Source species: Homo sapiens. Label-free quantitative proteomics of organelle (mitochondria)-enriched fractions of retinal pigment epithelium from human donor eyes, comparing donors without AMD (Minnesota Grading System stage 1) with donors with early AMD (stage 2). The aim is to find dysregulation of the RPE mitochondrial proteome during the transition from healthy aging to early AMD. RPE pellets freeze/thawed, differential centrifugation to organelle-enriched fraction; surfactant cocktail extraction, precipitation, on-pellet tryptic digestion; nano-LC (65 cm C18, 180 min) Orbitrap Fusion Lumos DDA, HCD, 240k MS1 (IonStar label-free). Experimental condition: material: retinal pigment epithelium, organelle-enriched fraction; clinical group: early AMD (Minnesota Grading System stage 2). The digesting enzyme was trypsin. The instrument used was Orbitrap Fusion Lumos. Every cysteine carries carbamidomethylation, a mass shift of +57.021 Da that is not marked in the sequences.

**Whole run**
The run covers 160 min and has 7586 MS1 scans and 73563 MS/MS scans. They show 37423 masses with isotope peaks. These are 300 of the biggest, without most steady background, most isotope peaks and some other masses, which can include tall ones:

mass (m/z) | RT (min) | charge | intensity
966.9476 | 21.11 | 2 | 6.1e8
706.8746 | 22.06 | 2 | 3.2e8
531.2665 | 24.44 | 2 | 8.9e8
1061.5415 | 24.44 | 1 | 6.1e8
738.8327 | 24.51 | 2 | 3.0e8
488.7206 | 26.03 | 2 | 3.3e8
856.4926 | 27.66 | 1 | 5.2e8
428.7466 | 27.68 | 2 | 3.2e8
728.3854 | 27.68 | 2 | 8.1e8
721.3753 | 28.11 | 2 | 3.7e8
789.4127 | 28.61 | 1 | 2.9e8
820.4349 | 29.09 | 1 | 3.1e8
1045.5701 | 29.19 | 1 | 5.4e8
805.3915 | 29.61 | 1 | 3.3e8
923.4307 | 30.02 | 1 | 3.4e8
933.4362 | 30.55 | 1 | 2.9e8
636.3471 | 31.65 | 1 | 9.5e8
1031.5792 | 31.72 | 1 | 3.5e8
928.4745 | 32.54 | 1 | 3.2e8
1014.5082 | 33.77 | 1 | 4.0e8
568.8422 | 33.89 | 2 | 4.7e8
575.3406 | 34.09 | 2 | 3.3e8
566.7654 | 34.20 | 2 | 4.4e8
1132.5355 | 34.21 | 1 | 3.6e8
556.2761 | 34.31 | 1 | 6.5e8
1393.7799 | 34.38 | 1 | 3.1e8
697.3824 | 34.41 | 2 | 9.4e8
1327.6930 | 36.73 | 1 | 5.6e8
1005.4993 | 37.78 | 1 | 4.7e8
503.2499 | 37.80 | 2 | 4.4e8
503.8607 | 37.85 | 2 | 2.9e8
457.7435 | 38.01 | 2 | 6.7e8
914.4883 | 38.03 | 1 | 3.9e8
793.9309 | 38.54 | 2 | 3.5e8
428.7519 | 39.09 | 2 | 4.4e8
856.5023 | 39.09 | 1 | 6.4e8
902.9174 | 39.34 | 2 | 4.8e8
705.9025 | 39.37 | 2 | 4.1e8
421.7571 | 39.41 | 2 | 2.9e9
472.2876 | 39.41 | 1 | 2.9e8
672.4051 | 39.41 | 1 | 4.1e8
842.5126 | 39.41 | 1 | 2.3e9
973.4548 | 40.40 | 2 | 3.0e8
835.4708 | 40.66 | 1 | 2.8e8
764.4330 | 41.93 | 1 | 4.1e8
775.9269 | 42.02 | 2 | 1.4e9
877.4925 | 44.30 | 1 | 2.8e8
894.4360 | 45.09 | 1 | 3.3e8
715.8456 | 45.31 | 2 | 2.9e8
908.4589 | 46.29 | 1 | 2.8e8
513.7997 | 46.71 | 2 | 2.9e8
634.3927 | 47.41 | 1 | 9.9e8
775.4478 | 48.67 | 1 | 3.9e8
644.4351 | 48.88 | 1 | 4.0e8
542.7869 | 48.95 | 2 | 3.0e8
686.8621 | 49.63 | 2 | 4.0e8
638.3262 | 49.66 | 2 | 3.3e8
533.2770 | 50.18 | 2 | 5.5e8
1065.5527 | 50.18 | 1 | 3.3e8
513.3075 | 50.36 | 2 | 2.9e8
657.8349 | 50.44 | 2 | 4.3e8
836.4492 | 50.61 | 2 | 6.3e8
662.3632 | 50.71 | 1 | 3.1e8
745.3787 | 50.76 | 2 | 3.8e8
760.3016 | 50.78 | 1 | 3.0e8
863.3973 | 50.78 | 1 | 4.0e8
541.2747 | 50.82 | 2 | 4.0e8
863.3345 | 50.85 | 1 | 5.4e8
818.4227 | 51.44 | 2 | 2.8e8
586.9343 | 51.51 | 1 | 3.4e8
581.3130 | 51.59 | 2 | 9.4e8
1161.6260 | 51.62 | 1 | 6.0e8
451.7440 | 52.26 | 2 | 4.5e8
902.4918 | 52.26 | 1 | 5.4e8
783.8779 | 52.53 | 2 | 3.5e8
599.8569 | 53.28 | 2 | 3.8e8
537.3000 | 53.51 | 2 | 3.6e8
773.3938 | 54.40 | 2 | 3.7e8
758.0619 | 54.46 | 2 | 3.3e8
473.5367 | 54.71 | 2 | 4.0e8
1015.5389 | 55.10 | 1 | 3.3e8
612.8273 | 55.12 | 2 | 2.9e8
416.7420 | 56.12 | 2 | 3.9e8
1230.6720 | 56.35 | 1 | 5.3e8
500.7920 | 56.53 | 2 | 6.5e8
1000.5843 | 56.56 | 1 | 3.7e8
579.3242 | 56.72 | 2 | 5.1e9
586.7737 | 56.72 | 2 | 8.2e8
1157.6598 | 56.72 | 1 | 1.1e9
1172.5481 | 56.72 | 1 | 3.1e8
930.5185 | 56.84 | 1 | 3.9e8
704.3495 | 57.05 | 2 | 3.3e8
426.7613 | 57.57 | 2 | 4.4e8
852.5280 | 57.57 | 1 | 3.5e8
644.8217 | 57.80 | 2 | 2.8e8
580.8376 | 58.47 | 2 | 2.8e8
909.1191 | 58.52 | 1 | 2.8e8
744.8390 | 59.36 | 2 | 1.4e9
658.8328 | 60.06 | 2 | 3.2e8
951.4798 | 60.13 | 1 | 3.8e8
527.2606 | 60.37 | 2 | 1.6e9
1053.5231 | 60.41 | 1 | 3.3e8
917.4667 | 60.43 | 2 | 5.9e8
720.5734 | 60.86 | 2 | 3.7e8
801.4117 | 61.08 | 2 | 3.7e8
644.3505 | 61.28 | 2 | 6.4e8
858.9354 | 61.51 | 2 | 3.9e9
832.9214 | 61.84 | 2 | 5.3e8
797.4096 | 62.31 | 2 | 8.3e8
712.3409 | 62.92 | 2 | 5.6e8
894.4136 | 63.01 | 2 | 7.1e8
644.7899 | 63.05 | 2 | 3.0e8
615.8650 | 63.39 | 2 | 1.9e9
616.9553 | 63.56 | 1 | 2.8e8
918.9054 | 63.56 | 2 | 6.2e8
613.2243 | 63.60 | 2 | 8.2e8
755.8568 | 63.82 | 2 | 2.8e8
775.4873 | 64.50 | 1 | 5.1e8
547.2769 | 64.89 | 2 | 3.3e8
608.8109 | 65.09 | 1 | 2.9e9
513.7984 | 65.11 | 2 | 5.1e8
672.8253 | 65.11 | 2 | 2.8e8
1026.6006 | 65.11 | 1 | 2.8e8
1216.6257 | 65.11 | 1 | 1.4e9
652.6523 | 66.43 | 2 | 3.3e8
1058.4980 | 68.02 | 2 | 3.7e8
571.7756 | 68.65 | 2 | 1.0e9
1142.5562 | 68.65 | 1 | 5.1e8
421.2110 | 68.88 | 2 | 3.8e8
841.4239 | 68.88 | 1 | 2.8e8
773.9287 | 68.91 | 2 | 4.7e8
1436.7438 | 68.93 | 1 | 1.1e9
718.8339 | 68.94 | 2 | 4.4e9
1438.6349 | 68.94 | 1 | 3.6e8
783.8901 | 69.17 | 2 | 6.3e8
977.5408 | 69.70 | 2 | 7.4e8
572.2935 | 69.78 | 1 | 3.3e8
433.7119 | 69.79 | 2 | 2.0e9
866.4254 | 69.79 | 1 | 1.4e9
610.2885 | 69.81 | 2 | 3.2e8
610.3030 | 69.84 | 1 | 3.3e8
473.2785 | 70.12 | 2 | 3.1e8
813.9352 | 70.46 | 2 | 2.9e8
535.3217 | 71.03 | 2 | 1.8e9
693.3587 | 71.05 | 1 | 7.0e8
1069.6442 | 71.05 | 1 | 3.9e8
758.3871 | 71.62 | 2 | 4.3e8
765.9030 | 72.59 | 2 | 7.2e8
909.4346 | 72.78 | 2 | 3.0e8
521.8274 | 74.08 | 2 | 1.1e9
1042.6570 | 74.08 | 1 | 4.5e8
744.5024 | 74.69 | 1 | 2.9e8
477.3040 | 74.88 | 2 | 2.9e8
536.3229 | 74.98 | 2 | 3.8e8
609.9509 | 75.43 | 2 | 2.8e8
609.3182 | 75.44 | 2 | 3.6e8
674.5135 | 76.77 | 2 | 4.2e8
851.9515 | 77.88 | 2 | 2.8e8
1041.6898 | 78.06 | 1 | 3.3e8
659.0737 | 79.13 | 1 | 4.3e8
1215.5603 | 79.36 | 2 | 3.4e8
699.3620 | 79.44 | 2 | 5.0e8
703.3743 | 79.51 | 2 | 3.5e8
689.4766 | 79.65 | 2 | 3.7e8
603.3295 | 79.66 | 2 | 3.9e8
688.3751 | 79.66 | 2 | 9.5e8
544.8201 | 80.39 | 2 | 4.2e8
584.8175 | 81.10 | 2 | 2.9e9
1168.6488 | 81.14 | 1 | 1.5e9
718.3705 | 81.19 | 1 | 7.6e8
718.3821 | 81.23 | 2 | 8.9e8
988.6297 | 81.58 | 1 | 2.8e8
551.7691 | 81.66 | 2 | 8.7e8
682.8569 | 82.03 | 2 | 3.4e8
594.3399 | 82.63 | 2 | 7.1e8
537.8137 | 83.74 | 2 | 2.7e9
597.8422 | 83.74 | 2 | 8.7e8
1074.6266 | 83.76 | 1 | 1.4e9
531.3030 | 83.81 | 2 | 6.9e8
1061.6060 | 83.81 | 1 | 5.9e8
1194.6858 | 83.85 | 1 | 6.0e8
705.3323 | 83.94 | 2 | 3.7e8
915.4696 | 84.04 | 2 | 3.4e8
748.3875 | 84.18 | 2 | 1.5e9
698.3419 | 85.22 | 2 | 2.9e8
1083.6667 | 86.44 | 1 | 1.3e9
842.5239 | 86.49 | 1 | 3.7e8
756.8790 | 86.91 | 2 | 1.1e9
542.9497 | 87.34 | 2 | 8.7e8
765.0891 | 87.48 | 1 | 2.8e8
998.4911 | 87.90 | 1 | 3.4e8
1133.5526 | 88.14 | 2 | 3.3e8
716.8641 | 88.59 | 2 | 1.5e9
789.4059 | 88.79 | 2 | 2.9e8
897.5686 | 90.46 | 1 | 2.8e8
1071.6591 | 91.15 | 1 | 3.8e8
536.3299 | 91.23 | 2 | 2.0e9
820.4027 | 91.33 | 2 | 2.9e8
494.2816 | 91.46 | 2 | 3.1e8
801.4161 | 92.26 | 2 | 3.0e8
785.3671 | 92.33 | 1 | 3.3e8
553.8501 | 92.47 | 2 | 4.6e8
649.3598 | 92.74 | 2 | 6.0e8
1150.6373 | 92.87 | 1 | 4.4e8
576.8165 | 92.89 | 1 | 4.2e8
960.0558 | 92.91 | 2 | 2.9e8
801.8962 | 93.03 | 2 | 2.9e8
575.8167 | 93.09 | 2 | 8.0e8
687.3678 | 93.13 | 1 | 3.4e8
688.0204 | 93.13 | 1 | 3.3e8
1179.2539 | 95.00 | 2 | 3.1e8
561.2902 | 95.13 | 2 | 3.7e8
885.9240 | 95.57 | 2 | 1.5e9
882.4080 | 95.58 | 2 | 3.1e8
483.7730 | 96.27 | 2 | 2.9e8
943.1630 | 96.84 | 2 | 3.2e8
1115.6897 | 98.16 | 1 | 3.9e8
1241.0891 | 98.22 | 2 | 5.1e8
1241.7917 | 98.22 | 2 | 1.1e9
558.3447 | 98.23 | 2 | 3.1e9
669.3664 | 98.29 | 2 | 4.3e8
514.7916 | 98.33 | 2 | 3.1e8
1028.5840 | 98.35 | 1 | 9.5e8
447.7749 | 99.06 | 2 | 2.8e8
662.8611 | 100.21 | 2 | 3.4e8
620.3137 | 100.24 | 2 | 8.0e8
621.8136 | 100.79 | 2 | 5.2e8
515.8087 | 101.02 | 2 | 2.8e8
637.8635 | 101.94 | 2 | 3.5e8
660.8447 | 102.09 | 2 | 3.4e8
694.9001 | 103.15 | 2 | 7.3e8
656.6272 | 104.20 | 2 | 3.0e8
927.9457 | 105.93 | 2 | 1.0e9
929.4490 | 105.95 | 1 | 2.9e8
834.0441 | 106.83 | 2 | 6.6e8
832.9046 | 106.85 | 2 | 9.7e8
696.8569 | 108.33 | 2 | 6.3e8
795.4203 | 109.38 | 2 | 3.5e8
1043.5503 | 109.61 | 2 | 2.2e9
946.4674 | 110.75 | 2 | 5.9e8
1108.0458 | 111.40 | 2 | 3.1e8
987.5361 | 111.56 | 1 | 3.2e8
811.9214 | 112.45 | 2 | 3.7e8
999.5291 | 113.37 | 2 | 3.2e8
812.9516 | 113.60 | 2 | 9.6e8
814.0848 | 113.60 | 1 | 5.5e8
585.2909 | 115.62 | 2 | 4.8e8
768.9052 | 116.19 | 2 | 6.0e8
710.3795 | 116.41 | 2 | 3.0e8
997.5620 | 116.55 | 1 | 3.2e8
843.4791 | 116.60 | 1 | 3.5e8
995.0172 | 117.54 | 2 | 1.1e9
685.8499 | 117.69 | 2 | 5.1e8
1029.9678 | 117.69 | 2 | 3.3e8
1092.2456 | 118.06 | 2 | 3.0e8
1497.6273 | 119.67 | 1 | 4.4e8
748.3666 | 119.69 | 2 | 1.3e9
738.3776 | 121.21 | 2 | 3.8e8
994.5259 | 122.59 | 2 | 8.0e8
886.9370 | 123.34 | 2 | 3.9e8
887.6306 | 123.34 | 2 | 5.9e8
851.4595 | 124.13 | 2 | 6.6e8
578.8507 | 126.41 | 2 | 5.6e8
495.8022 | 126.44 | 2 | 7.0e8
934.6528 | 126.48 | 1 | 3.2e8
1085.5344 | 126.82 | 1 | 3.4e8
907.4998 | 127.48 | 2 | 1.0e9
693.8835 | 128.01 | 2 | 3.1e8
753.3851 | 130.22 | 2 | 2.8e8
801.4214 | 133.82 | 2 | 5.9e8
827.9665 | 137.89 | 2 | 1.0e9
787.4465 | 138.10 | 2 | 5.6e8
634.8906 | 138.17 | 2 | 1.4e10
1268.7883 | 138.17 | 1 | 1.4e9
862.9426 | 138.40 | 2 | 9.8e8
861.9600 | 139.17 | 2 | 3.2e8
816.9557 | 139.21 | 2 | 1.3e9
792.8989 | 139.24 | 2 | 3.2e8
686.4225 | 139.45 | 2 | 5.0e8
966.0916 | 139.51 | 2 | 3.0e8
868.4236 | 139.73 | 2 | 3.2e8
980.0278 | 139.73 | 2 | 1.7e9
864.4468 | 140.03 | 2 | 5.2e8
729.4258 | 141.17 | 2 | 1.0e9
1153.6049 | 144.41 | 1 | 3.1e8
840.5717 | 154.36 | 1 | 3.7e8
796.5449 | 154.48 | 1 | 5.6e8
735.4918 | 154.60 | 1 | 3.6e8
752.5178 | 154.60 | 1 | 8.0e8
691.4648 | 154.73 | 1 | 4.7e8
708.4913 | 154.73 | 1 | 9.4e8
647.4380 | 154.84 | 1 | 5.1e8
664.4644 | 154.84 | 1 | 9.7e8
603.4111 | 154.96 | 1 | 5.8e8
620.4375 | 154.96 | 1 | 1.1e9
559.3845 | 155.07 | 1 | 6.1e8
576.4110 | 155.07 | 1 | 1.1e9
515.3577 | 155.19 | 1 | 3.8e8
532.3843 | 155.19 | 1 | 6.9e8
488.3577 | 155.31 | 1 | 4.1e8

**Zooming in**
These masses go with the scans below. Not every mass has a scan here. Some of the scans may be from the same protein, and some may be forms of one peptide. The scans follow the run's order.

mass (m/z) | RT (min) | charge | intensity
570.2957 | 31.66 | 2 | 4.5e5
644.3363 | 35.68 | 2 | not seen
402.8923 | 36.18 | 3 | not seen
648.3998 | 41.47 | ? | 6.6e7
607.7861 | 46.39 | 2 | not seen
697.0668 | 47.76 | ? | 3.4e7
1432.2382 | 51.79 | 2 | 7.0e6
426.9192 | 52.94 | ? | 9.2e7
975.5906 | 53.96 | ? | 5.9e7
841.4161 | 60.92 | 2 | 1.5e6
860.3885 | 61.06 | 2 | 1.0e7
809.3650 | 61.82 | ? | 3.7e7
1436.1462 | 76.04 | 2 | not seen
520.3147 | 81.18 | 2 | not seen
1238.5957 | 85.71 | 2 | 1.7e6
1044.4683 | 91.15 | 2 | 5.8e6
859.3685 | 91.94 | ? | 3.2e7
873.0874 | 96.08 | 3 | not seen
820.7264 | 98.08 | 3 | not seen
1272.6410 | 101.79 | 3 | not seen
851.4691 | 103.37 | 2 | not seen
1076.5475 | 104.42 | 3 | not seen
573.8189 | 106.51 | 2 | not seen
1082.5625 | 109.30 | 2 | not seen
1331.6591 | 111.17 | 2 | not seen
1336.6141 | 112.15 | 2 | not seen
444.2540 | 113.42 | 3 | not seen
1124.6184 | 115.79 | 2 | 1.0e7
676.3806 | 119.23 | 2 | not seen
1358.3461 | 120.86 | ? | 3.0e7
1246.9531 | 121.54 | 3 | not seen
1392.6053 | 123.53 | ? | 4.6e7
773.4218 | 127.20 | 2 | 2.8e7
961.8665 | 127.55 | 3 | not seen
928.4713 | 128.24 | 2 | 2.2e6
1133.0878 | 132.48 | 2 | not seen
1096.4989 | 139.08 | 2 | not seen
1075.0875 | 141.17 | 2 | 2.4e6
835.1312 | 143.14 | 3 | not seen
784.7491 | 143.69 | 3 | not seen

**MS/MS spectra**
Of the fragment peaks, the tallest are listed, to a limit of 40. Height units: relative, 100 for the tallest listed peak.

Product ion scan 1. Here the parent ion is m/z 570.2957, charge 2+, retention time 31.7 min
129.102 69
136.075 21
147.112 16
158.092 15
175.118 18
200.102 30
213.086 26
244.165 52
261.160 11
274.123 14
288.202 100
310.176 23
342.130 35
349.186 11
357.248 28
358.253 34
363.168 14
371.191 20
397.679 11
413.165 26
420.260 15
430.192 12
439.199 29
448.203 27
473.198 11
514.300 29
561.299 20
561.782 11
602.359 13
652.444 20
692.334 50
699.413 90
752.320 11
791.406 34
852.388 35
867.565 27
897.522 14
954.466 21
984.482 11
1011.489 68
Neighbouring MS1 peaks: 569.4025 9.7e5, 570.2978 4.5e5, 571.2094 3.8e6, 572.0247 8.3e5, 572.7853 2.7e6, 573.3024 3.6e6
Peak assignments: imm Y 136.075, y1-NH3 158.092, y1 175.118, y2 288.202, b3 349.186, y5 561.299, precursor-NH3++ 561.782, y6 692.334, y7 791.406, b8 852.388, y8 954.466, y9 1011.489
Candidates, best first:
* KGYVMASDLR (prob. 99%)

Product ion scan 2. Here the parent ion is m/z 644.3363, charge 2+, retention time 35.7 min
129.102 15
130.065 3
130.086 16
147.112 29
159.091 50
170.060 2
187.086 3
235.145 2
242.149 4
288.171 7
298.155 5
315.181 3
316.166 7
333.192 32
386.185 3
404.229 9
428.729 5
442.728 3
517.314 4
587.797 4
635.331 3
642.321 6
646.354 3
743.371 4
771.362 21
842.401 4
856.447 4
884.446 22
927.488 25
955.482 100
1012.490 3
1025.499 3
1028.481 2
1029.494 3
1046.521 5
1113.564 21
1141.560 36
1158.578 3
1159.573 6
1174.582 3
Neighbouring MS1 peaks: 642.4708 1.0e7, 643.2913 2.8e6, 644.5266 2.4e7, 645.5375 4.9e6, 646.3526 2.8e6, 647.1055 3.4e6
Peak assignments: y1-H2O 129.102, y1-NH3 130.086, y1 147.112, imm W 159.091, b2 242.149, y2-H2O 315.181, y2-NH3 316.166, y2 333.192, b6++ 386.185, y3 404.229, b7++ 442.728, y4 517.314, y9++ 587.797, precursor-H2O++ 635.331, b5 642.321, y5 646.354, y6-H2O 743.371, b6 771.362, a7 856.447, b7 884.446, a8 927.488, b8 955.482, y8-NH3 1029.494, y8 1046.521, a9 1113.564, b9 1141.560, y9 1174.582
Candidates, best first:
* IQERDELAWK (prob. 99%)

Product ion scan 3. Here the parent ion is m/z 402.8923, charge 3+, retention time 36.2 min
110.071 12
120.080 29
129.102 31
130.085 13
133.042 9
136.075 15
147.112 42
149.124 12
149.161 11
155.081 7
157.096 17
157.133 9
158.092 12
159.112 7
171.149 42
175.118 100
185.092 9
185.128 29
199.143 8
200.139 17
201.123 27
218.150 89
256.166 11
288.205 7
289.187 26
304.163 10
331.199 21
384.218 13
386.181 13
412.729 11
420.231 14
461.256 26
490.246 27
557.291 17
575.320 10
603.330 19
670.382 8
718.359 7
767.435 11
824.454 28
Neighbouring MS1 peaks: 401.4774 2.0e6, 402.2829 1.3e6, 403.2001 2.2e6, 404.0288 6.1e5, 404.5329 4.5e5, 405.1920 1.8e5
Peak assignments: imm H 110.071, y1-NH3 130.085, y1 147.112, a2 171.149, b2 199.143, y6++ 384.218, y7++ 412.729, y3 420.231, y8++ 461.256, y4 557.291, y5 670.382, y6 767.435, y7 824.454
Candidates, best first:
* VVSPGPLHCLK (prob. 99%)

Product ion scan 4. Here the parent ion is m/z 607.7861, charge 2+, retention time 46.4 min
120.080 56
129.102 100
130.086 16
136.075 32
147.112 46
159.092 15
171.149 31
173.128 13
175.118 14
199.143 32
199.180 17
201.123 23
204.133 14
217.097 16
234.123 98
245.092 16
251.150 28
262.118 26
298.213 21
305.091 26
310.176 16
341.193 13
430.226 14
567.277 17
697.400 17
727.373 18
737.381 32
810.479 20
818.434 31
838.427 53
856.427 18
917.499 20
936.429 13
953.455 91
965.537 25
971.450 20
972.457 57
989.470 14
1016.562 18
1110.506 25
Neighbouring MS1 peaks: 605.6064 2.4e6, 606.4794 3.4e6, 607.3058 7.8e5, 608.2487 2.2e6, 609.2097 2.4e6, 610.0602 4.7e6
Peak assignments: imm F 120.080, y1-H2O 129.102, y1-NH3 130.086, imm Y 136.075, y1 147.112, a2 234.123, b2-NH3 245.092, b2 262.118, y2 310.176, y4 567.277, y6 737.381, y7 838.427, y8-NH3 936.429, y8 953.455
Candidates, best first:
* NFDTGLQEYK (prob. 99%)

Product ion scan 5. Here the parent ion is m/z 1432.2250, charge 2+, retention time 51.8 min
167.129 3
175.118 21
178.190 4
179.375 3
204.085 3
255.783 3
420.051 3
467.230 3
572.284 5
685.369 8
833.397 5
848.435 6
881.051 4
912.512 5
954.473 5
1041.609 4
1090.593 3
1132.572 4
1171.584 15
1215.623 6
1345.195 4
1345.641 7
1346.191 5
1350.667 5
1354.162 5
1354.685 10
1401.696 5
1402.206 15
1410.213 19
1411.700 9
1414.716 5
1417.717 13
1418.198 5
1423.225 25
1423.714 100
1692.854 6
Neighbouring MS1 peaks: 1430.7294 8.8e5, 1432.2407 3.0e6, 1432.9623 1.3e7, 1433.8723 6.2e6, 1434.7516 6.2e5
Peak assignments: y1 175.118, y3 467.230, b5 572.284, b6 685.369, y6 833.397, b7 848.435, y9 1171.584, b23++ 1345.195, b12 1350.667, precursor-H2O++ 1423.225, precursor-NH3++ 1423.714, b15 1692.854
Candidates, best first:
* LGYTHLYSSTQVSVRPLQHTQYER (prob. 90%)

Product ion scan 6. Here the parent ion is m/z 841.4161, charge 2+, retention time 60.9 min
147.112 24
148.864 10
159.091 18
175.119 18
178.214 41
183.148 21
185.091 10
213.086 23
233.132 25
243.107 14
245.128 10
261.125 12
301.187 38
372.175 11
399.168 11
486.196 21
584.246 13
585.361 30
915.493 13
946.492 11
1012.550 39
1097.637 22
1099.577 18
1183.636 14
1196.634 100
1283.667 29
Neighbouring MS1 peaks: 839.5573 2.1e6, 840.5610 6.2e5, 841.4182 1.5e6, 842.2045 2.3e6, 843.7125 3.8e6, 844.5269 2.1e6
Peak assignments: imm W 159.091, y1 175.119, a2 185.091, b2 213.086, b3 399.168, b4 486.196, y10 915.493, y11 1012.550, y12 1099.577, y13 1196.634, y14 1283.667
Candidates, best first:
* PDWSPSPAQASGAAALR (prob. 90%)

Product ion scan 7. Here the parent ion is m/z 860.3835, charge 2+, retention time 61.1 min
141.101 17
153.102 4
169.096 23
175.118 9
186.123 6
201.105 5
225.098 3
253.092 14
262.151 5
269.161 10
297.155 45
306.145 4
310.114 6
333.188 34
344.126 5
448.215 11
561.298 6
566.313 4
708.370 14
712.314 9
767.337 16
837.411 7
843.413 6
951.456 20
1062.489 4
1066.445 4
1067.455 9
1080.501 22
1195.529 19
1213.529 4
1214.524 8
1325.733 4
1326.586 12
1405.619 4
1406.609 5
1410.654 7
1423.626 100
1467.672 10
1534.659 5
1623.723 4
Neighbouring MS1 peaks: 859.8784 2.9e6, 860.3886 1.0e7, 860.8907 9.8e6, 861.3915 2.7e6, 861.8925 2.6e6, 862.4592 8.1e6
Peak assignments: a2 141.101, b2 169.096, y1 175.118, y2 262.151, a3 269.161, b3 297.155, y3 333.188, PMD internal 344.126, y4 448.215, y5 561.298, y6 708.370, y12++ 712.314, y13-H2O++ 767.337, y7 837.411, y8 951.456, y9-H2O 1062.489, y9 1080.501, y10 1195.529, y11 1326.586, y12-H2O 1405.619, y12-NH3 1406.609, y12 1423.626, y13-NH3 1534.659
Candidates, best first:
* PAQPMDENEFIDASR (prob. 99%)

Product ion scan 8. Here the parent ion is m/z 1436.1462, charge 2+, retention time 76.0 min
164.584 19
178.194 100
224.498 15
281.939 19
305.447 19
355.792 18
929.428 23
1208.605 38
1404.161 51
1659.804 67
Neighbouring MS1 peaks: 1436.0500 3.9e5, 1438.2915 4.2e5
Peak assignments: y11 1208.605, y15 1659.804
Candidates, best first:
* M[Oxidation]EPDMYWNKPEPQPPYTAASAQFR at M+1 (prob. 25%)
* MEPDM[Oxidation]YWNKPEPQPPYTAASAQFR at M+1 (prob. 25%)
* MEPDMYW[Oxidation]NKPEPQPPYTAASAQFR at M+1 (prob. 5%)

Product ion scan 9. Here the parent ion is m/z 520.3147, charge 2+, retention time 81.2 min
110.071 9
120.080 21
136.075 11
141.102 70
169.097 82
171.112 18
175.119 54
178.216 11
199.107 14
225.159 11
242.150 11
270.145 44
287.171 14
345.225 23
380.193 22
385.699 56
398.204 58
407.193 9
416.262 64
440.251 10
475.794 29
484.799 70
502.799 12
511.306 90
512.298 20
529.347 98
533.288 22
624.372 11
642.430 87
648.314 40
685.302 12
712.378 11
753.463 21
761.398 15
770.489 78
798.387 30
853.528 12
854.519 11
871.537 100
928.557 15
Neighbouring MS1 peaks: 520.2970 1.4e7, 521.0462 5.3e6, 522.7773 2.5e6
Peak assignments: none
Candidates, best first: unidentified

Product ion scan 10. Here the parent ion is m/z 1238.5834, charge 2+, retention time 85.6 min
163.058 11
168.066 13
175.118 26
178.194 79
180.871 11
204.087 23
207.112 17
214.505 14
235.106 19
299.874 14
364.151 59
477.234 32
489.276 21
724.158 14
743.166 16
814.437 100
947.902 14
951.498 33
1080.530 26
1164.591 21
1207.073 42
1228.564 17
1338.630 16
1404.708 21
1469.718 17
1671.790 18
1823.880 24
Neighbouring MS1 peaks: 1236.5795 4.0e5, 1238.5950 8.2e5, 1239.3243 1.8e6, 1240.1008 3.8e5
Peak assignments: y1 175.118, a2 207.112, b2 235.106, b3 364.151, b4 477.234, y4 489.276, y7 814.437, y8 951.498, y9 1080.530
Candidates, best first:
* SFELLSESDGALM[Oxidation]EHPEVSQVR (prob. 90%)

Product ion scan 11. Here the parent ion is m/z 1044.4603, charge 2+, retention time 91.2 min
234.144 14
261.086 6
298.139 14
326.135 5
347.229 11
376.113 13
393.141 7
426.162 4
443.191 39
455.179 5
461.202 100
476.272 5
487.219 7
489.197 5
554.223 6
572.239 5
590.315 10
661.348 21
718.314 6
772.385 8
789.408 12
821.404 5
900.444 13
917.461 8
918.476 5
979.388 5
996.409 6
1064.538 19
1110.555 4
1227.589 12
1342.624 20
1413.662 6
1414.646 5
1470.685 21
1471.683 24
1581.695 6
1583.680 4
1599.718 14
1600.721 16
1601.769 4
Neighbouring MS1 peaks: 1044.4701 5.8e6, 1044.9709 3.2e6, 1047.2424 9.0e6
Peak assignments: y9 1227.589, y10 1342.624, y11 1413.662
Candidates, best first:
* [Gln->pyro-Glu]-QSKTSCADMQKM[Oxidation]LFEER (prob. 40%)
* [Gln->pyro-Glu]-QSKTSCADM[Oxidation]QKMLFEER (prob. 20%)

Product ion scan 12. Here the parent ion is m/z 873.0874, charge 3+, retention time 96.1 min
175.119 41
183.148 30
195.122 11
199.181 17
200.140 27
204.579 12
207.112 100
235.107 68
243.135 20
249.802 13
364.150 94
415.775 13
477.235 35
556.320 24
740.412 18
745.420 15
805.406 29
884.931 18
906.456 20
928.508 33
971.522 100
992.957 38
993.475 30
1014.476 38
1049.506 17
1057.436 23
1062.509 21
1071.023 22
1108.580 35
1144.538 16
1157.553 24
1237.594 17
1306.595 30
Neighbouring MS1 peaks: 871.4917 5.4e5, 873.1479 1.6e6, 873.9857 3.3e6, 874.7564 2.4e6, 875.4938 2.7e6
Compared with scan 10, this peptide measures about 141.09 Da heavier. Recurring here: that scan's b2, b3, b4 and y1.
Peak assignments: y1 175.119, a2 207.112, b2 235.107, EL internal 243.135, b3 364.150, b4 477.235, y6 745.420, y14++ 805.406, y8 971.522, y18++ 1014.476, y19-NH3++ 1062.509, y19++ 1071.023, y9 1108.580
Candidates, best first:
* SFELLSESDGALMEHPEVSQVR[Deamidated]R (prob. 75%)
* SFELLSESDGALMEHPEVSQ[Deamidated]VRR (prob. 10%)

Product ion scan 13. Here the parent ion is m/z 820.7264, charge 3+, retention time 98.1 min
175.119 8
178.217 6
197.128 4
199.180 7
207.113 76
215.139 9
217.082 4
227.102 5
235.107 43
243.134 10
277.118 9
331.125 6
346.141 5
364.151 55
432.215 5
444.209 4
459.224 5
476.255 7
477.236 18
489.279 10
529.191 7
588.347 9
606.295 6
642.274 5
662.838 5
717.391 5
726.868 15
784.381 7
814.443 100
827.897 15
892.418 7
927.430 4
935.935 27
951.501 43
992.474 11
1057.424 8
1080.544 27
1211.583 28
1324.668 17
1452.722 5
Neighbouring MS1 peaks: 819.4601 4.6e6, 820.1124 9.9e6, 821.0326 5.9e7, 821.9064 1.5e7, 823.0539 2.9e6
Relative to scan 10, this peptide measures about 15.99 Da lighter. Recurring here: scan 10's b2, b3, b4, y1, y4, y7, y8 and y9.
Peak assignments: y1 175.119, a2 207.113, EL-CO internal 215.139, SE internal 217.082, PE internal 227.102, b2 235.107, EL internal 243.134, FE internal 277.118, SDGA internal 331.125, b3-H2O 346.141, b3 364.151, EVSQ internal 444.209, b4-H2O 459.224, y8++ 476.255, b4 477.236, y4 489.279, y5 588.347, y10++ 606.295, y11++ 662.838, y6 717.391, y13++ 726.868, y14++ 784.381, y7 814.443, y15++ 827.897, y16++ 892.418, y17++ 935.935, y8 951.501, y18++ 992.474, y9 1080.544, y10 1211.583, y11 1324.668, y13 1452.722
Candidates, best first:
* SFELLSESDGALMEHPEVSQVR (prob. 99%)

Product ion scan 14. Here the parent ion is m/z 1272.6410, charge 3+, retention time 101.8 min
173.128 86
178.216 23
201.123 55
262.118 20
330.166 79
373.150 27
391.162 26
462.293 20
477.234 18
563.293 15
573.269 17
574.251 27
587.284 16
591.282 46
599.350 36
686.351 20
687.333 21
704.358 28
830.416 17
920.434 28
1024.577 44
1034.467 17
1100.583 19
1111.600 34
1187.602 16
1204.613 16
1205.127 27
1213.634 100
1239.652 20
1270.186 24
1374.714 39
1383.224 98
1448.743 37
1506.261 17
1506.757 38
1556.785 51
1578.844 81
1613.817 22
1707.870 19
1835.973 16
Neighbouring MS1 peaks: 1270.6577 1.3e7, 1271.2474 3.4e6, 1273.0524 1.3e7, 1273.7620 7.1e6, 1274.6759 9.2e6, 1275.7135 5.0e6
Peak assignments: a2 173.128, b2 201.123, FN internal 262.118, b3 330.166, EFN-H2O internal 373.150, EFN internal 391.162, y4 462.293, b4 477.234, PTNIH internal 563.293, b5-H2O 573.269, b5-NH3 574.251, b5 591.282, y5 599.350, b6-H2O 686.351, b6-NH3 687.333, b6 704.358, b8 920.434, y9 1024.577, y19++ 1100.583, y10 1111.600, y21-H2O++ 1204.613, y21-NH3++ 1205.127, y21++ 1213.634, y11 1239.652, y22++ 1270.186, y24-NH3++ 1374.714, y24++ 1383.224, y25++ 1448.743, y26++ 1506.261, y26++ isotope 1506.757, y27++ 1556.785, y14 1578.844, y15 1707.870, y16 1835.973
Candidates, best first:
* TVEFNLTDMPEIPENHLKEPLEQSPTNIHTTLK (prob. 99%)

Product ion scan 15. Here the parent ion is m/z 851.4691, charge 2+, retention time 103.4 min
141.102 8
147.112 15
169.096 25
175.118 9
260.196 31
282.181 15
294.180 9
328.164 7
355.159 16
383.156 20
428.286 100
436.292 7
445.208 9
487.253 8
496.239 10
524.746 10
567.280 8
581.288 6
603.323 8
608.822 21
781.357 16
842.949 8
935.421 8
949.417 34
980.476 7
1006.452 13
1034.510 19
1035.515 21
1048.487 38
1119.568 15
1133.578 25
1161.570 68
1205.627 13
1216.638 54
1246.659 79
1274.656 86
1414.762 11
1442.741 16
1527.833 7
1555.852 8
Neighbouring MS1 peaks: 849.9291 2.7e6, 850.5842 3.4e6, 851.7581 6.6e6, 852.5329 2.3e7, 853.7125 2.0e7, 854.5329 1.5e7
Peak assignments: PA-CO internal 141.102, y1 147.112, PA internal 169.096, y2 260.196, IPA internal 282.181, y4 428.286, b9++ 524.746, b10++ 581.288, b5 603.323, precursor-NH3++ 842.949, b8 949.417, b9 1048.487, a10 1133.578, b10 1161.570, a11 1246.659, b11 1274.656, b13 1442.741
Candidates, best first:
* RFGLEGCEVLIPALK (prob. 99%)

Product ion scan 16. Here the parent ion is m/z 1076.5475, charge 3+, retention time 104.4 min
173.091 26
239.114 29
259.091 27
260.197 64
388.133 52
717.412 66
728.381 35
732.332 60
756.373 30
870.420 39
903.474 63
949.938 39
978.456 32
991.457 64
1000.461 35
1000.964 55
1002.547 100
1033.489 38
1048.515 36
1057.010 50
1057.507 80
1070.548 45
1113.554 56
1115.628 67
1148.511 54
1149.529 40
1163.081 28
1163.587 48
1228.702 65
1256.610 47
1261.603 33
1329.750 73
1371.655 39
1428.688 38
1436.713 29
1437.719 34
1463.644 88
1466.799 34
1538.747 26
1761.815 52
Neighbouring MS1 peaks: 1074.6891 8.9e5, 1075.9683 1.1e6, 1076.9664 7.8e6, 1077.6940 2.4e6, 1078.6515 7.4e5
Peak assignments: b2 173.091, HT internal 239.114, y2 260.197, y6 717.412, a7 728.381, b13++ 732.332, b7 756.373, b8 870.420, y8 903.474, b17++ 949.938, b18-H2O++ 991.457, b18++ 1000.461, b18++ isotope 1000.964, y9 1002.547, b9 1033.489, b19++ 1057.010, b19++ isotope 1057.507, precursor-H2O+++ 1070.548, b20++ 1113.554, y10 1115.628, b10 1148.511, b21++ 1163.081, b21++ isotope 1163.587, y11 1228.702, b11 1261.603, y12 1329.750, b13 1463.644, y13 1466.799, b16 1761.815
Candidates, best first:
* TAVID[Dehydrated]HHNYDISDLGQHTLIVADTENLLK (prob. 80%)

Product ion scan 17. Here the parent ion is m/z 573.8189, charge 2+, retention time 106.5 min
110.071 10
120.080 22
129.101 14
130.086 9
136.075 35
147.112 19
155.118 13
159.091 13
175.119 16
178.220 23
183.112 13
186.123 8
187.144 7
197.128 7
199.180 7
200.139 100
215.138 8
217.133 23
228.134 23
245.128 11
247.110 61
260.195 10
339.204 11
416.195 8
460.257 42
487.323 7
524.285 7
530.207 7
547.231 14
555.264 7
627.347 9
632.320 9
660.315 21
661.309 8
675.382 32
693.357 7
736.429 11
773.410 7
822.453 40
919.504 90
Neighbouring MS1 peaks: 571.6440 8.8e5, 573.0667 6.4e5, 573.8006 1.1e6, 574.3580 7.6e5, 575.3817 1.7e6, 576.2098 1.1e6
Peak assignments: imm F 120.080, y1-H2O 129.101, y1-NH3 130.086, y1 147.112, a2 200.139, PF-CO internal 217.133, b2 228.134, PF internal 245.128, y2 260.195, GMNI internal 416.195, y8++ 460.257, y4 487.323, PFGMN internal 547.231, a6 632.320, b6 660.315, y6 675.382, y7 822.453, y8 919.504
Candidates, best first:
* NLPFGMNIIK (prob. 99%)

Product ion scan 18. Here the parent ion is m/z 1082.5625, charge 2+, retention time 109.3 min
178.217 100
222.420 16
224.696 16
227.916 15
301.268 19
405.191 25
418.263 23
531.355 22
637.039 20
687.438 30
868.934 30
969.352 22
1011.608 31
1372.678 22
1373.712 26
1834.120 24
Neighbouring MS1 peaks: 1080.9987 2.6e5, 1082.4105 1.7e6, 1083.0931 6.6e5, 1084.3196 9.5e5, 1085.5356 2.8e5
Peak assignments: y4 418.263, y5 531.355, y7 687.438, y10 1011.608
Candidates, best first:
* GIFGTGNGSTSSSPNIGVLGITK (prob. 60%)

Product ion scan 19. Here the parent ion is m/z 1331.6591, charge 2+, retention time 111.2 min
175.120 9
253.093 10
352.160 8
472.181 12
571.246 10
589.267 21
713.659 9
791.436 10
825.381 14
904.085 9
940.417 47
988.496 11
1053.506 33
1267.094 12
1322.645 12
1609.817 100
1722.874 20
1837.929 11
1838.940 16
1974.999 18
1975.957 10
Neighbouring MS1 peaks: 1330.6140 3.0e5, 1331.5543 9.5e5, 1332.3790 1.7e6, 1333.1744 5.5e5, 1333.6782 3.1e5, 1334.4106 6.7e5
Peak assignments: y1 175.120, HD internal 253.093, VHD internal 352.160, b5-H2O 472.181, b6-H2O 571.246, b6 589.267, y7 791.436, b8 825.381, b9 940.417, b10 1053.506, precursor-H2O++ 1322.645, y15 1609.817, y16 1722.874, y17 1837.929, y17 isotope 1838.940, y18 1974.999
Candidates, best first:
* TD[Dehydrated]GSFVVHDIPSGSYVVEVVSPAYR (prob. 25%)
* T[Dehydrated]DGSFVVHDIPSGSYVVEVVSPAYR (prob. 10%)
* TDGS[Dehydrated]FVVHDIPSGSYVVEVVSPAYR (prob. 5%)

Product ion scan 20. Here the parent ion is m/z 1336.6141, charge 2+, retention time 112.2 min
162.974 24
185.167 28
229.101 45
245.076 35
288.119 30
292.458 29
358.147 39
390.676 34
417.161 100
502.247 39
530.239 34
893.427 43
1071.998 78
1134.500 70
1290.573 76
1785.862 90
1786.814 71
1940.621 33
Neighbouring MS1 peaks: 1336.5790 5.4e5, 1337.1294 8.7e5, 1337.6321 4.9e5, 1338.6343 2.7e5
Peak assignments: PM internal 229.101, DE internal 245.076, b3 288.119, b4 417.161, a5 502.247, b5 530.239, y17++ 893.427, y20++ 1071.998, y10 1134.500, y12 1290.573, y17 1785.862
Candidates, best first:
* TADEIPMEPGDIIGVAGNHWDGYSK (prob. 90%)

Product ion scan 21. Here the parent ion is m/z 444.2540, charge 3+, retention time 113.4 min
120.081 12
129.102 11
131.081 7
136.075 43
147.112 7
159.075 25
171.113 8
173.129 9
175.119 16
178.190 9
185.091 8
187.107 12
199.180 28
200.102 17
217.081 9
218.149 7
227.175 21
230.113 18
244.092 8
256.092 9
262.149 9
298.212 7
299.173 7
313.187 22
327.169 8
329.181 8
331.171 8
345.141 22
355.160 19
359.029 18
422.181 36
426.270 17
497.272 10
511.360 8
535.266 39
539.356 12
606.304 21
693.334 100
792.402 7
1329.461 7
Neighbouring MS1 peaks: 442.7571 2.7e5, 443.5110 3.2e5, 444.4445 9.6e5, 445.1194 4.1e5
Peak assignments: SA-CO internal 131.081, SA internal 159.075, y1 175.119, VS internal 187.107, a2 199.180, AQ internal 200.102, b2 227.175, y2 262.149, b3 298.212, LAQ internal 313.187, y3 422.181, b4 426.270, a5 511.360, y4 535.266, b5 539.356, y5 606.304, y6 693.334, y7 792.402
Candidates, best first:
* LLAQLVSALCSR (prob. 99%)

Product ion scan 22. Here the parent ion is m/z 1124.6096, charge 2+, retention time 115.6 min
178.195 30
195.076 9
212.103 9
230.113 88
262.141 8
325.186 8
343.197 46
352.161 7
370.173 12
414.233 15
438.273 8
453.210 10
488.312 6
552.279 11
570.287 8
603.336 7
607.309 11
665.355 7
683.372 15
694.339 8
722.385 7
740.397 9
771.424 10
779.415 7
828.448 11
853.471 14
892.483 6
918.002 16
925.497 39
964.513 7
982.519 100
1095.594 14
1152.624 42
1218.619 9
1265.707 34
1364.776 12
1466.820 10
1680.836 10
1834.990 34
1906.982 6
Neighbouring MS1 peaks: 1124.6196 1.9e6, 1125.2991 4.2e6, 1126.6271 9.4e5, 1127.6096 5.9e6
Peak assignments: b2-H2O 212.103, b2 230.113, y2 262.141, b3-H2O 325.186, b3 343.197, PGSQ internal 370.173, b4 414.233, y4 488.312, PGSQTV internal 570.287, y5 603.336, y7 771.424, y8 828.448, y19++ 918.002, y9 925.497, y10-H2O 964.513, y10 982.519, y11 1095.594, y12 1152.624, y13 1265.707, y14 1364.776, y19 1834.990
Candidates, best first:
* TQIAPGSQTVLGIGPGPADLIDK (prob. 99%)

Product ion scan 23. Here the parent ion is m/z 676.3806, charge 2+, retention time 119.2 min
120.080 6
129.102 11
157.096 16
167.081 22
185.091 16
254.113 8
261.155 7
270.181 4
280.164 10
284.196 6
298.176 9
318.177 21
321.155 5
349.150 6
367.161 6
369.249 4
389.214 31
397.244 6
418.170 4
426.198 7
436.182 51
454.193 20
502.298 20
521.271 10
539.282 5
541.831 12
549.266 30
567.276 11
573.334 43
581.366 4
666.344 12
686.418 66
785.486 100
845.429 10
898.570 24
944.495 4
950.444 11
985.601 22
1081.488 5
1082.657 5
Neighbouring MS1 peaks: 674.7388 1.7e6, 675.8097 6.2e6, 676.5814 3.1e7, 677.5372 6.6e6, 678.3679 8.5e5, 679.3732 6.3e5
Peak assignments: y1-H2O 129.102, SP-CO internal 157.096, SP-H2O internal 167.081, SP internal 185.091, y2 261.155, PSI-H2O internal 280.164, VIA internal 284.196, PSI internal 298.176, y3 318.177, b4-H2O 349.150, b4 367.161, IALA internal 369.249, y4 389.214, PSIV internal 397.244, a5 426.198, b5-H2O 436.182, b5 454.193, y5 502.298, a6 539.282, y11++ 541.831, b6-H2O 549.266, b6 567.276, y6 573.334, PSIVIA internal 581.366, b7 666.344, y7 686.418, y8 785.486, y9 898.570, y10 985.601, y11 1082.657
Candidates, best first:
* [Gln->pyro-Glu]-QASPSIVIALAGNK (prob. 99%)
Probably co-isolated: KYDVDTLDMVFLDHWK (3+), giving y6 845.429, y7 944.495, b8 950.444, b9 1081.488

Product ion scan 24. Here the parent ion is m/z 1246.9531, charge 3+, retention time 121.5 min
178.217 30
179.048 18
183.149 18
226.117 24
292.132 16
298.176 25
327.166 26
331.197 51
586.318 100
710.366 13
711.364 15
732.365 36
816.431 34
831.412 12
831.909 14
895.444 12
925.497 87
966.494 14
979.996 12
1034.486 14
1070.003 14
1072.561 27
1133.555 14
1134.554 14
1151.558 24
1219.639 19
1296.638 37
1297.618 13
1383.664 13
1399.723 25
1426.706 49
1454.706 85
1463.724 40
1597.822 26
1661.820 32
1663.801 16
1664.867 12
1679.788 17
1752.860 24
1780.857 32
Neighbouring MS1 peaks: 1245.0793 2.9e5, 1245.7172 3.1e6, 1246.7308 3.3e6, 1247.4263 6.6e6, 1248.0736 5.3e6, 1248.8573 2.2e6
Peak assignments: PQ internal 226.117, PLS internal 298.176, PQT internal 327.166, y3 331.197, y6 586.318, y13++ 732.365, b7 816.431, y15++ 831.412, b15-NH3++ 831.909, y9 925.497, y18++ 979.996, y10 1072.561, b10 1133.555, y21-NH3++ 1134.554, y11 1219.639, b11 1296.638, b12 1383.664, y13-CH4SO 1399.723, a13 1426.706, b13 1454.706, y13 1463.724, y15-CH4SO 1597.822, y15 1661.820, b15 1679.788, a16 1752.860, b16 1780.857
Candidates, best first:
* SAPLYQRPGYYSAPQTPLSPTPM[Oxidation]FFPLEPSAPSK (prob. 90%)

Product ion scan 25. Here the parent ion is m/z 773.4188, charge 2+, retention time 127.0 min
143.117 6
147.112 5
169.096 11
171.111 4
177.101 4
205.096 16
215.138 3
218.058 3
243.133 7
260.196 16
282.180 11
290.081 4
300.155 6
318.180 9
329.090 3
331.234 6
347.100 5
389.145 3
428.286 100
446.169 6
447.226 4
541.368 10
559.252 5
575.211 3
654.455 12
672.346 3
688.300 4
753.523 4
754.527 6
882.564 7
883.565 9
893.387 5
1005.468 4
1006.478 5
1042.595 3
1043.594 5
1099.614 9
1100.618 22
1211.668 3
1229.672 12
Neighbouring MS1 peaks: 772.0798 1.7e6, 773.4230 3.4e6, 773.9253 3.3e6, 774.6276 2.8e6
Compared with scan 15, this peptide measures about 156.10 Da lighter. Recurring here: that scan's y1, y2 and y4. Moved by the same mass: scan 15's b5 to 447.226 (b4 here), b10 to 1005.468 (b9 here).
Peak assignments: GL-CO internal 143.117, y1 147.112, PA internal 169.096, GL internal 171.111, a2 177.101, b2 205.096, LE-CO internal 215.138, GC internal 218.058, LE internal 243.133, y2 260.196, IPA internal 282.180, CE internal 290.081, GLE internal 300.155, b3 318.180, EGC-H2O internal 329.090, y3 331.234, EGC internal 347.100, CEV internal 389.145, y4 428.286, GCEV internal 446.169, b4 447.226, y5 541.368, y6 654.455, y7 753.523, y8 882.564, b9 1005.468, y9 1042.595, y10 1099.614
Candidates, best first:
* FGLEGCEVLIPALK (prob. 99%)

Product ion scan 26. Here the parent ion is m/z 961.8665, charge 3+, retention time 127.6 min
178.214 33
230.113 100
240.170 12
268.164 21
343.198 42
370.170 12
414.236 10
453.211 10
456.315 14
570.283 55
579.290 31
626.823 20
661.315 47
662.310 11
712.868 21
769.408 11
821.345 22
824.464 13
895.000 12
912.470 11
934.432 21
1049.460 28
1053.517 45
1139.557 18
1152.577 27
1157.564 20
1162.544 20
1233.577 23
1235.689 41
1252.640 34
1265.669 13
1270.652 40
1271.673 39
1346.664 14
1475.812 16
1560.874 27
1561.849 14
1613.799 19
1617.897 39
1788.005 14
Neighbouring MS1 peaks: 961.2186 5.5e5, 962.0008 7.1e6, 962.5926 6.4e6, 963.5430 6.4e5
Relative to scan 22, this peptide measures about 635.37 Da heavier. Recurring here: scan 22's b2, b3 and b4. Moved by the same mass, divided by the ion's charge: scan 22's y9 to 1560.874 (y15 here), y10 to 1617.897 (y16 here), y12 to 1788.005 (y18 here), y19++ to 1235.689 (y25++ here).
Peak assignments: b2 230.113, IGP internal 268.164, b3 343.198, PGSQ internal 370.170, b4 414.236, y25++ 1235.689, y15 1560.874, y16 1617.897, y18 1788.005
Candidates, best first:
* TQIAPGSQTVLGIGPGPADLIDKVTGHLK (prob. 60%)

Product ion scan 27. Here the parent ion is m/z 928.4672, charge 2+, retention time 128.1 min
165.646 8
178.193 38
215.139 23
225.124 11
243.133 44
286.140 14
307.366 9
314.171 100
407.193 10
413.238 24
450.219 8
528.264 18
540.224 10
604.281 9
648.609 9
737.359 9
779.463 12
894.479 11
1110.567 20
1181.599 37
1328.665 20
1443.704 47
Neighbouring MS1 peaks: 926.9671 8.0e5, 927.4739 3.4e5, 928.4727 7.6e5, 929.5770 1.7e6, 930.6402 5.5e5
Peak assignments: a2 215.139, b2-H2O 225.124, b2 243.133, AVD internal 286.140, b3 314.171, YDK internal 407.193, b4 413.238, b5 528.264, y6 779.463, y9 1110.567, y10 1181.599, y11 1328.665, y12 1443.704
Candidates, best first:
* [Formyl]-TIAVDFASEDIYDKIK (prob. 75%)
* T[Formyl]IAVDFASEDIYDKIK (prob. 10%)

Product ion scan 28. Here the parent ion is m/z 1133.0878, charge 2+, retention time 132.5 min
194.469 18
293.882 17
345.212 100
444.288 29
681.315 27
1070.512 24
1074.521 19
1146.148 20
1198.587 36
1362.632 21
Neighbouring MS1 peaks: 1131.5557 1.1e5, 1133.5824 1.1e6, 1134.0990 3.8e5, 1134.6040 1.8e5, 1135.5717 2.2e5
Peak assignments: y3 345.212, y4 444.288, b11++ 681.315, b9 1070.512, b10 1198.587
Candidates, best first:
* IAIDHNQMFQYFITVVPTK (prob. 90%)

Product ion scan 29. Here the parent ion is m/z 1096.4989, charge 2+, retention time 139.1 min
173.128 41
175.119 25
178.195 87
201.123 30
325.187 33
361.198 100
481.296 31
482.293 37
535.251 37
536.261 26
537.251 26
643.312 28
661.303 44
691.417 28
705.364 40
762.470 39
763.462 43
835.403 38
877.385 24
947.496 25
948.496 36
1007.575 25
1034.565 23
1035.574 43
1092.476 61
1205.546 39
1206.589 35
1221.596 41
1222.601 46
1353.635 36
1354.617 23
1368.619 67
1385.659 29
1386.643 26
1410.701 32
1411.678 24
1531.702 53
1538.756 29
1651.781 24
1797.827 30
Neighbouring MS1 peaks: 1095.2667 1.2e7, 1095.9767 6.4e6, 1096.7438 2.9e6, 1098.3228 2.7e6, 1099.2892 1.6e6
Peak assignments: a2 173.128, y1 175.119, b2 201.123, y2 361.198, b6-H2O 643.312, y6 661.303, y8 877.385, y10 1092.476, y11 1205.546, y12 1368.619, b13 1531.702
Candidates, best first:
* SIMTDLYYLSQTDGAGDWR (prob. 90%)

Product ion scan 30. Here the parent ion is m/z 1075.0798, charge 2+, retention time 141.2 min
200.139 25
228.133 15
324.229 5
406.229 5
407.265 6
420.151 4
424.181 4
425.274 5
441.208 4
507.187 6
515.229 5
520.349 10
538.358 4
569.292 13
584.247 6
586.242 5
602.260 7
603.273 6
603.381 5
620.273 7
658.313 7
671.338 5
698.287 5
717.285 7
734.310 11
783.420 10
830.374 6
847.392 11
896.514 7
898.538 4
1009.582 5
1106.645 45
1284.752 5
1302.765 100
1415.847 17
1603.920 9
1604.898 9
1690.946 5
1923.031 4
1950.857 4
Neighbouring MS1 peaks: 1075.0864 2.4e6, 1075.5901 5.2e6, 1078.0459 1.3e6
Peak assignments: a2 200.139, b2 228.133, PLL internal 324.229, y4 406.229, LPVP internal 407.265, PLLT internal 425.274, b5-H2O 441.208, PVPLL internal 520.349, PLLTI internal 538.358, y5 569.292, b7-NH3 586.242, b7 603.273, b8-NH3 717.285, b8 734.310, y7 783.420, b9-NH3 830.374, b9 847.392, y8 896.514, y9 1009.582, y10 1106.645, y12-H2O 1284.752, y12 1302.765, y13 1415.847, y15 1603.920, y16 1690.946
Candidates, best first:
* NISSGSGMLPVPLLTIYSATK (prob. 99%)

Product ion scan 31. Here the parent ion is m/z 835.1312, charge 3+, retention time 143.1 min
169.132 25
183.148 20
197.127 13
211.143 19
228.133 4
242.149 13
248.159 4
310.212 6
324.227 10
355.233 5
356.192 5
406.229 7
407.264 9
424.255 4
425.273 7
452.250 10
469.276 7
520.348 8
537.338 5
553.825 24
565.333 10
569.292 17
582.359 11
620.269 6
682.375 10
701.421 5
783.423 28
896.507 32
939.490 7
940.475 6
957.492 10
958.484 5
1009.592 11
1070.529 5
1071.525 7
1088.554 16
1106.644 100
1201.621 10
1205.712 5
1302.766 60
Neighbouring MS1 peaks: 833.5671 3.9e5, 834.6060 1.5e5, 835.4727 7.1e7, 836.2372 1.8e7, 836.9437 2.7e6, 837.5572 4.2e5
Against scan 30, this peptide measures about 354.23 Da heavier. Recurring here: scan 30's y4, y5, y7, y8, y9, y10 and y12. Shifted by that mass: that scan's b2 to 582.359 (b6 here), b7 to 957.492 (b11 here), b9 to 1201.621 (b13 here).
Peak assignments: PV-CO internal 169.132, LP-CO internal 183.148, PV internal 197.127, LP internal 211.143, LN internal 228.133, b3 242.149, y2 248.159, LPV internal 310.212, PLL internal 324.227, b4 355.233, y4 406.229, LPVP internal 407.264, PLLT internal 425.273, b5-NH3 452.250, b5 469.276, PVPLL internal 520.348, y10++ 553.825, b6-NH3 565.333, y5 569.292, b6 582.359, y6 682.375, PLLTIY internal 701.421, y7 783.423, y8 896.507, b11-H2O 939.490, b11-NH3 940.475, b11 957.492, y9 1009.592, b12-H2O 1070.529, y10 1106.644, b13 1201.621, y11 1205.712, y12 1302.766
Candidates, best first:
* GAILNISSGSGMLPVPLLTIYSATK (prob. 99%)

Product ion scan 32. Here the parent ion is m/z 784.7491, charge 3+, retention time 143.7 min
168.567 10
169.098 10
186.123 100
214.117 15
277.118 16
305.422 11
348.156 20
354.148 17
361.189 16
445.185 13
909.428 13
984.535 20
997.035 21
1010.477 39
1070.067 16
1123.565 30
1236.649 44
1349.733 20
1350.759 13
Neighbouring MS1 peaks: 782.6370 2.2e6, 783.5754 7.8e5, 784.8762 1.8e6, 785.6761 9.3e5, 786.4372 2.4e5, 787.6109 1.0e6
Peak assignments: a2 186.123, b2 214.117, FE internal 277.118, FEA internal 348.156, b3 361.189, y8 909.428, y9 1010.477, y19++ 1070.067, y10 1123.565, y11 1236.649, y12 1349.733
Candidates, best first:
* NVFEALSELIILTASHCLHGK (prob. 90%)

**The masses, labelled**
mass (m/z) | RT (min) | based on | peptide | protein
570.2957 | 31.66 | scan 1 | KGYVMASDLR | CALML4
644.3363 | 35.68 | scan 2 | IQERDELAWK | LRPAP1
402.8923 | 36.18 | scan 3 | VVSPGPLHCLK | SLC25A36
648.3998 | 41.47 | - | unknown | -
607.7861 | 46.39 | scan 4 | NFDTGLQEYK | OCLN
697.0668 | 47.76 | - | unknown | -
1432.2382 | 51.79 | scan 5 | LGYTHLYSSTQVSVRPLQHTQYER | DDOST
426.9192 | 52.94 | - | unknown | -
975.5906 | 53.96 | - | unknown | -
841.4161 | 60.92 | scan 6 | PDWSPSPAQASGAAALR | P3H1
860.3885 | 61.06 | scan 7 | PAQPMDENEFIDASR | CTNNA1
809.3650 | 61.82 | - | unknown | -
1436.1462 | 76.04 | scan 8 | M[Oxidation]EPDMYWNKPEPQPPYTAASAQFR at M+1 (only a guess) | BEST1, if the peptide is right
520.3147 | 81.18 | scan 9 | unknown | -
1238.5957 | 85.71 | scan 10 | SFELLSESDGALM[Oxidation]EHPEVSQVR | BEST1
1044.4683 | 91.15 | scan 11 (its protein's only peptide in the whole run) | [Gln->pyro-Glu]-QSKTSCADMQKM[Oxidation]LFEER (only a guess) | KIF4A, if the peptide is right (rests on one peptide)
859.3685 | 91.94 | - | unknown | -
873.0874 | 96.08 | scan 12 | SFELLSESDGALMEHPEVSQVR[Deamidated]R (site uncertain) | BEST1
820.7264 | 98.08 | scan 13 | SFELLSESDGALMEHPEVSQVR | BEST1
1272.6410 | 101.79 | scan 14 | TVEFNLTDMPEIPENHLKEPLEQSPTNIHTTLK | BEST1
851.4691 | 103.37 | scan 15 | RFGLEGCEVLIPALK | OGDH
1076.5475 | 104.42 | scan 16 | TAVID[Dehydrated]HHNYDISDLGQHTLIVADTENLLK (uncertain) | DDOST, if the peptide is right
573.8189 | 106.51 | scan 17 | NLPFGMNIIK | SLC23A2
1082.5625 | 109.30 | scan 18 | GIFGTGNGSTSSSPNIGVLGITK (uncertain) | SLC23A2, if the peptide is right
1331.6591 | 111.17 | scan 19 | TD[Dehydrated]GSFVVHDIPSGSYVVEVVSPAYR (only a guess) | EMC7, if the peptide is right
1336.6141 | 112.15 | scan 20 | TADEIPMEPGDIIGVAGNHWDGYSK | FUT8
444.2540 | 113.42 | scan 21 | LLAQLVSALCSR | AQP11
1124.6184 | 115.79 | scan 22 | TQIAPGSQTVLGIGPGPADLIDK | PTRH2
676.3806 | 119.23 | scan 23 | [Gln->pyro-Glu]-QASPSIVIALAGNK | RAB5B
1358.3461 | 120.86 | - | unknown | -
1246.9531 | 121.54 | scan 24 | SAPLYQRPGYYSAPQTPLSPTPM[Oxidation]FFPLEPSAPSK | BEST1
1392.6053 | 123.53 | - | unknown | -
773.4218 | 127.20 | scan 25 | FGLEGCEVLIPALK | OGDH
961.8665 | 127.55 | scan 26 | TQIAPGSQTVLGIGPGPADLIDKVTGHLK (uncertain) | PTRH2, if the peptide is right
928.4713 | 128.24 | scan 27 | [Formyl]-TIAVDFASEDIYDKIK (site uncertain) | HSD17B12
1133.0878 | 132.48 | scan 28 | IAIDHNQMFQYFITVVPTK | ERGIC2
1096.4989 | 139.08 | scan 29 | SIMTDLYYLSQTDGAGDWR | FUT8
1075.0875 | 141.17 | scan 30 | NISSGSGMLPVPLLTIYSATK | HSD17B12
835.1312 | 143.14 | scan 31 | GAILNISSGSGMLPVPLLTIYSATK | HSD17B12
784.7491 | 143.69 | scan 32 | NVFEALSELIILTASHCLHGK | CYP51A1

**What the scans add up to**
- Scans 10, 12, 13, 14 and 24: 4 peptides of Bestrophin-1 (BEST1, O76090). These scans cover residues 455-488, 512-534 and 536-568 of its 585 residues. Scan 8 may belong here too.
- Scans 15 and 25: 2 peptides of 2-oxoglutarate dehydrogenase complex component E1 (OGDH, Q02218). These scans cover residues 277-291 of its 1023 residues.
- Scans 20 and 29: 2 peptides of Alpha-(1,6)-fucosyltransferase (FUT8, Q9BYC5). These scans cover residues 162-180 and 517-541 of its 575 residues.
- Scans 27, 30 and 31: 3 peptides of Very-long-chain 3-oxoacyl-CoA reductase (HSD17B12, Q53GQ0). These scans cover residues 104-119 and 182-206 of its 312 residues.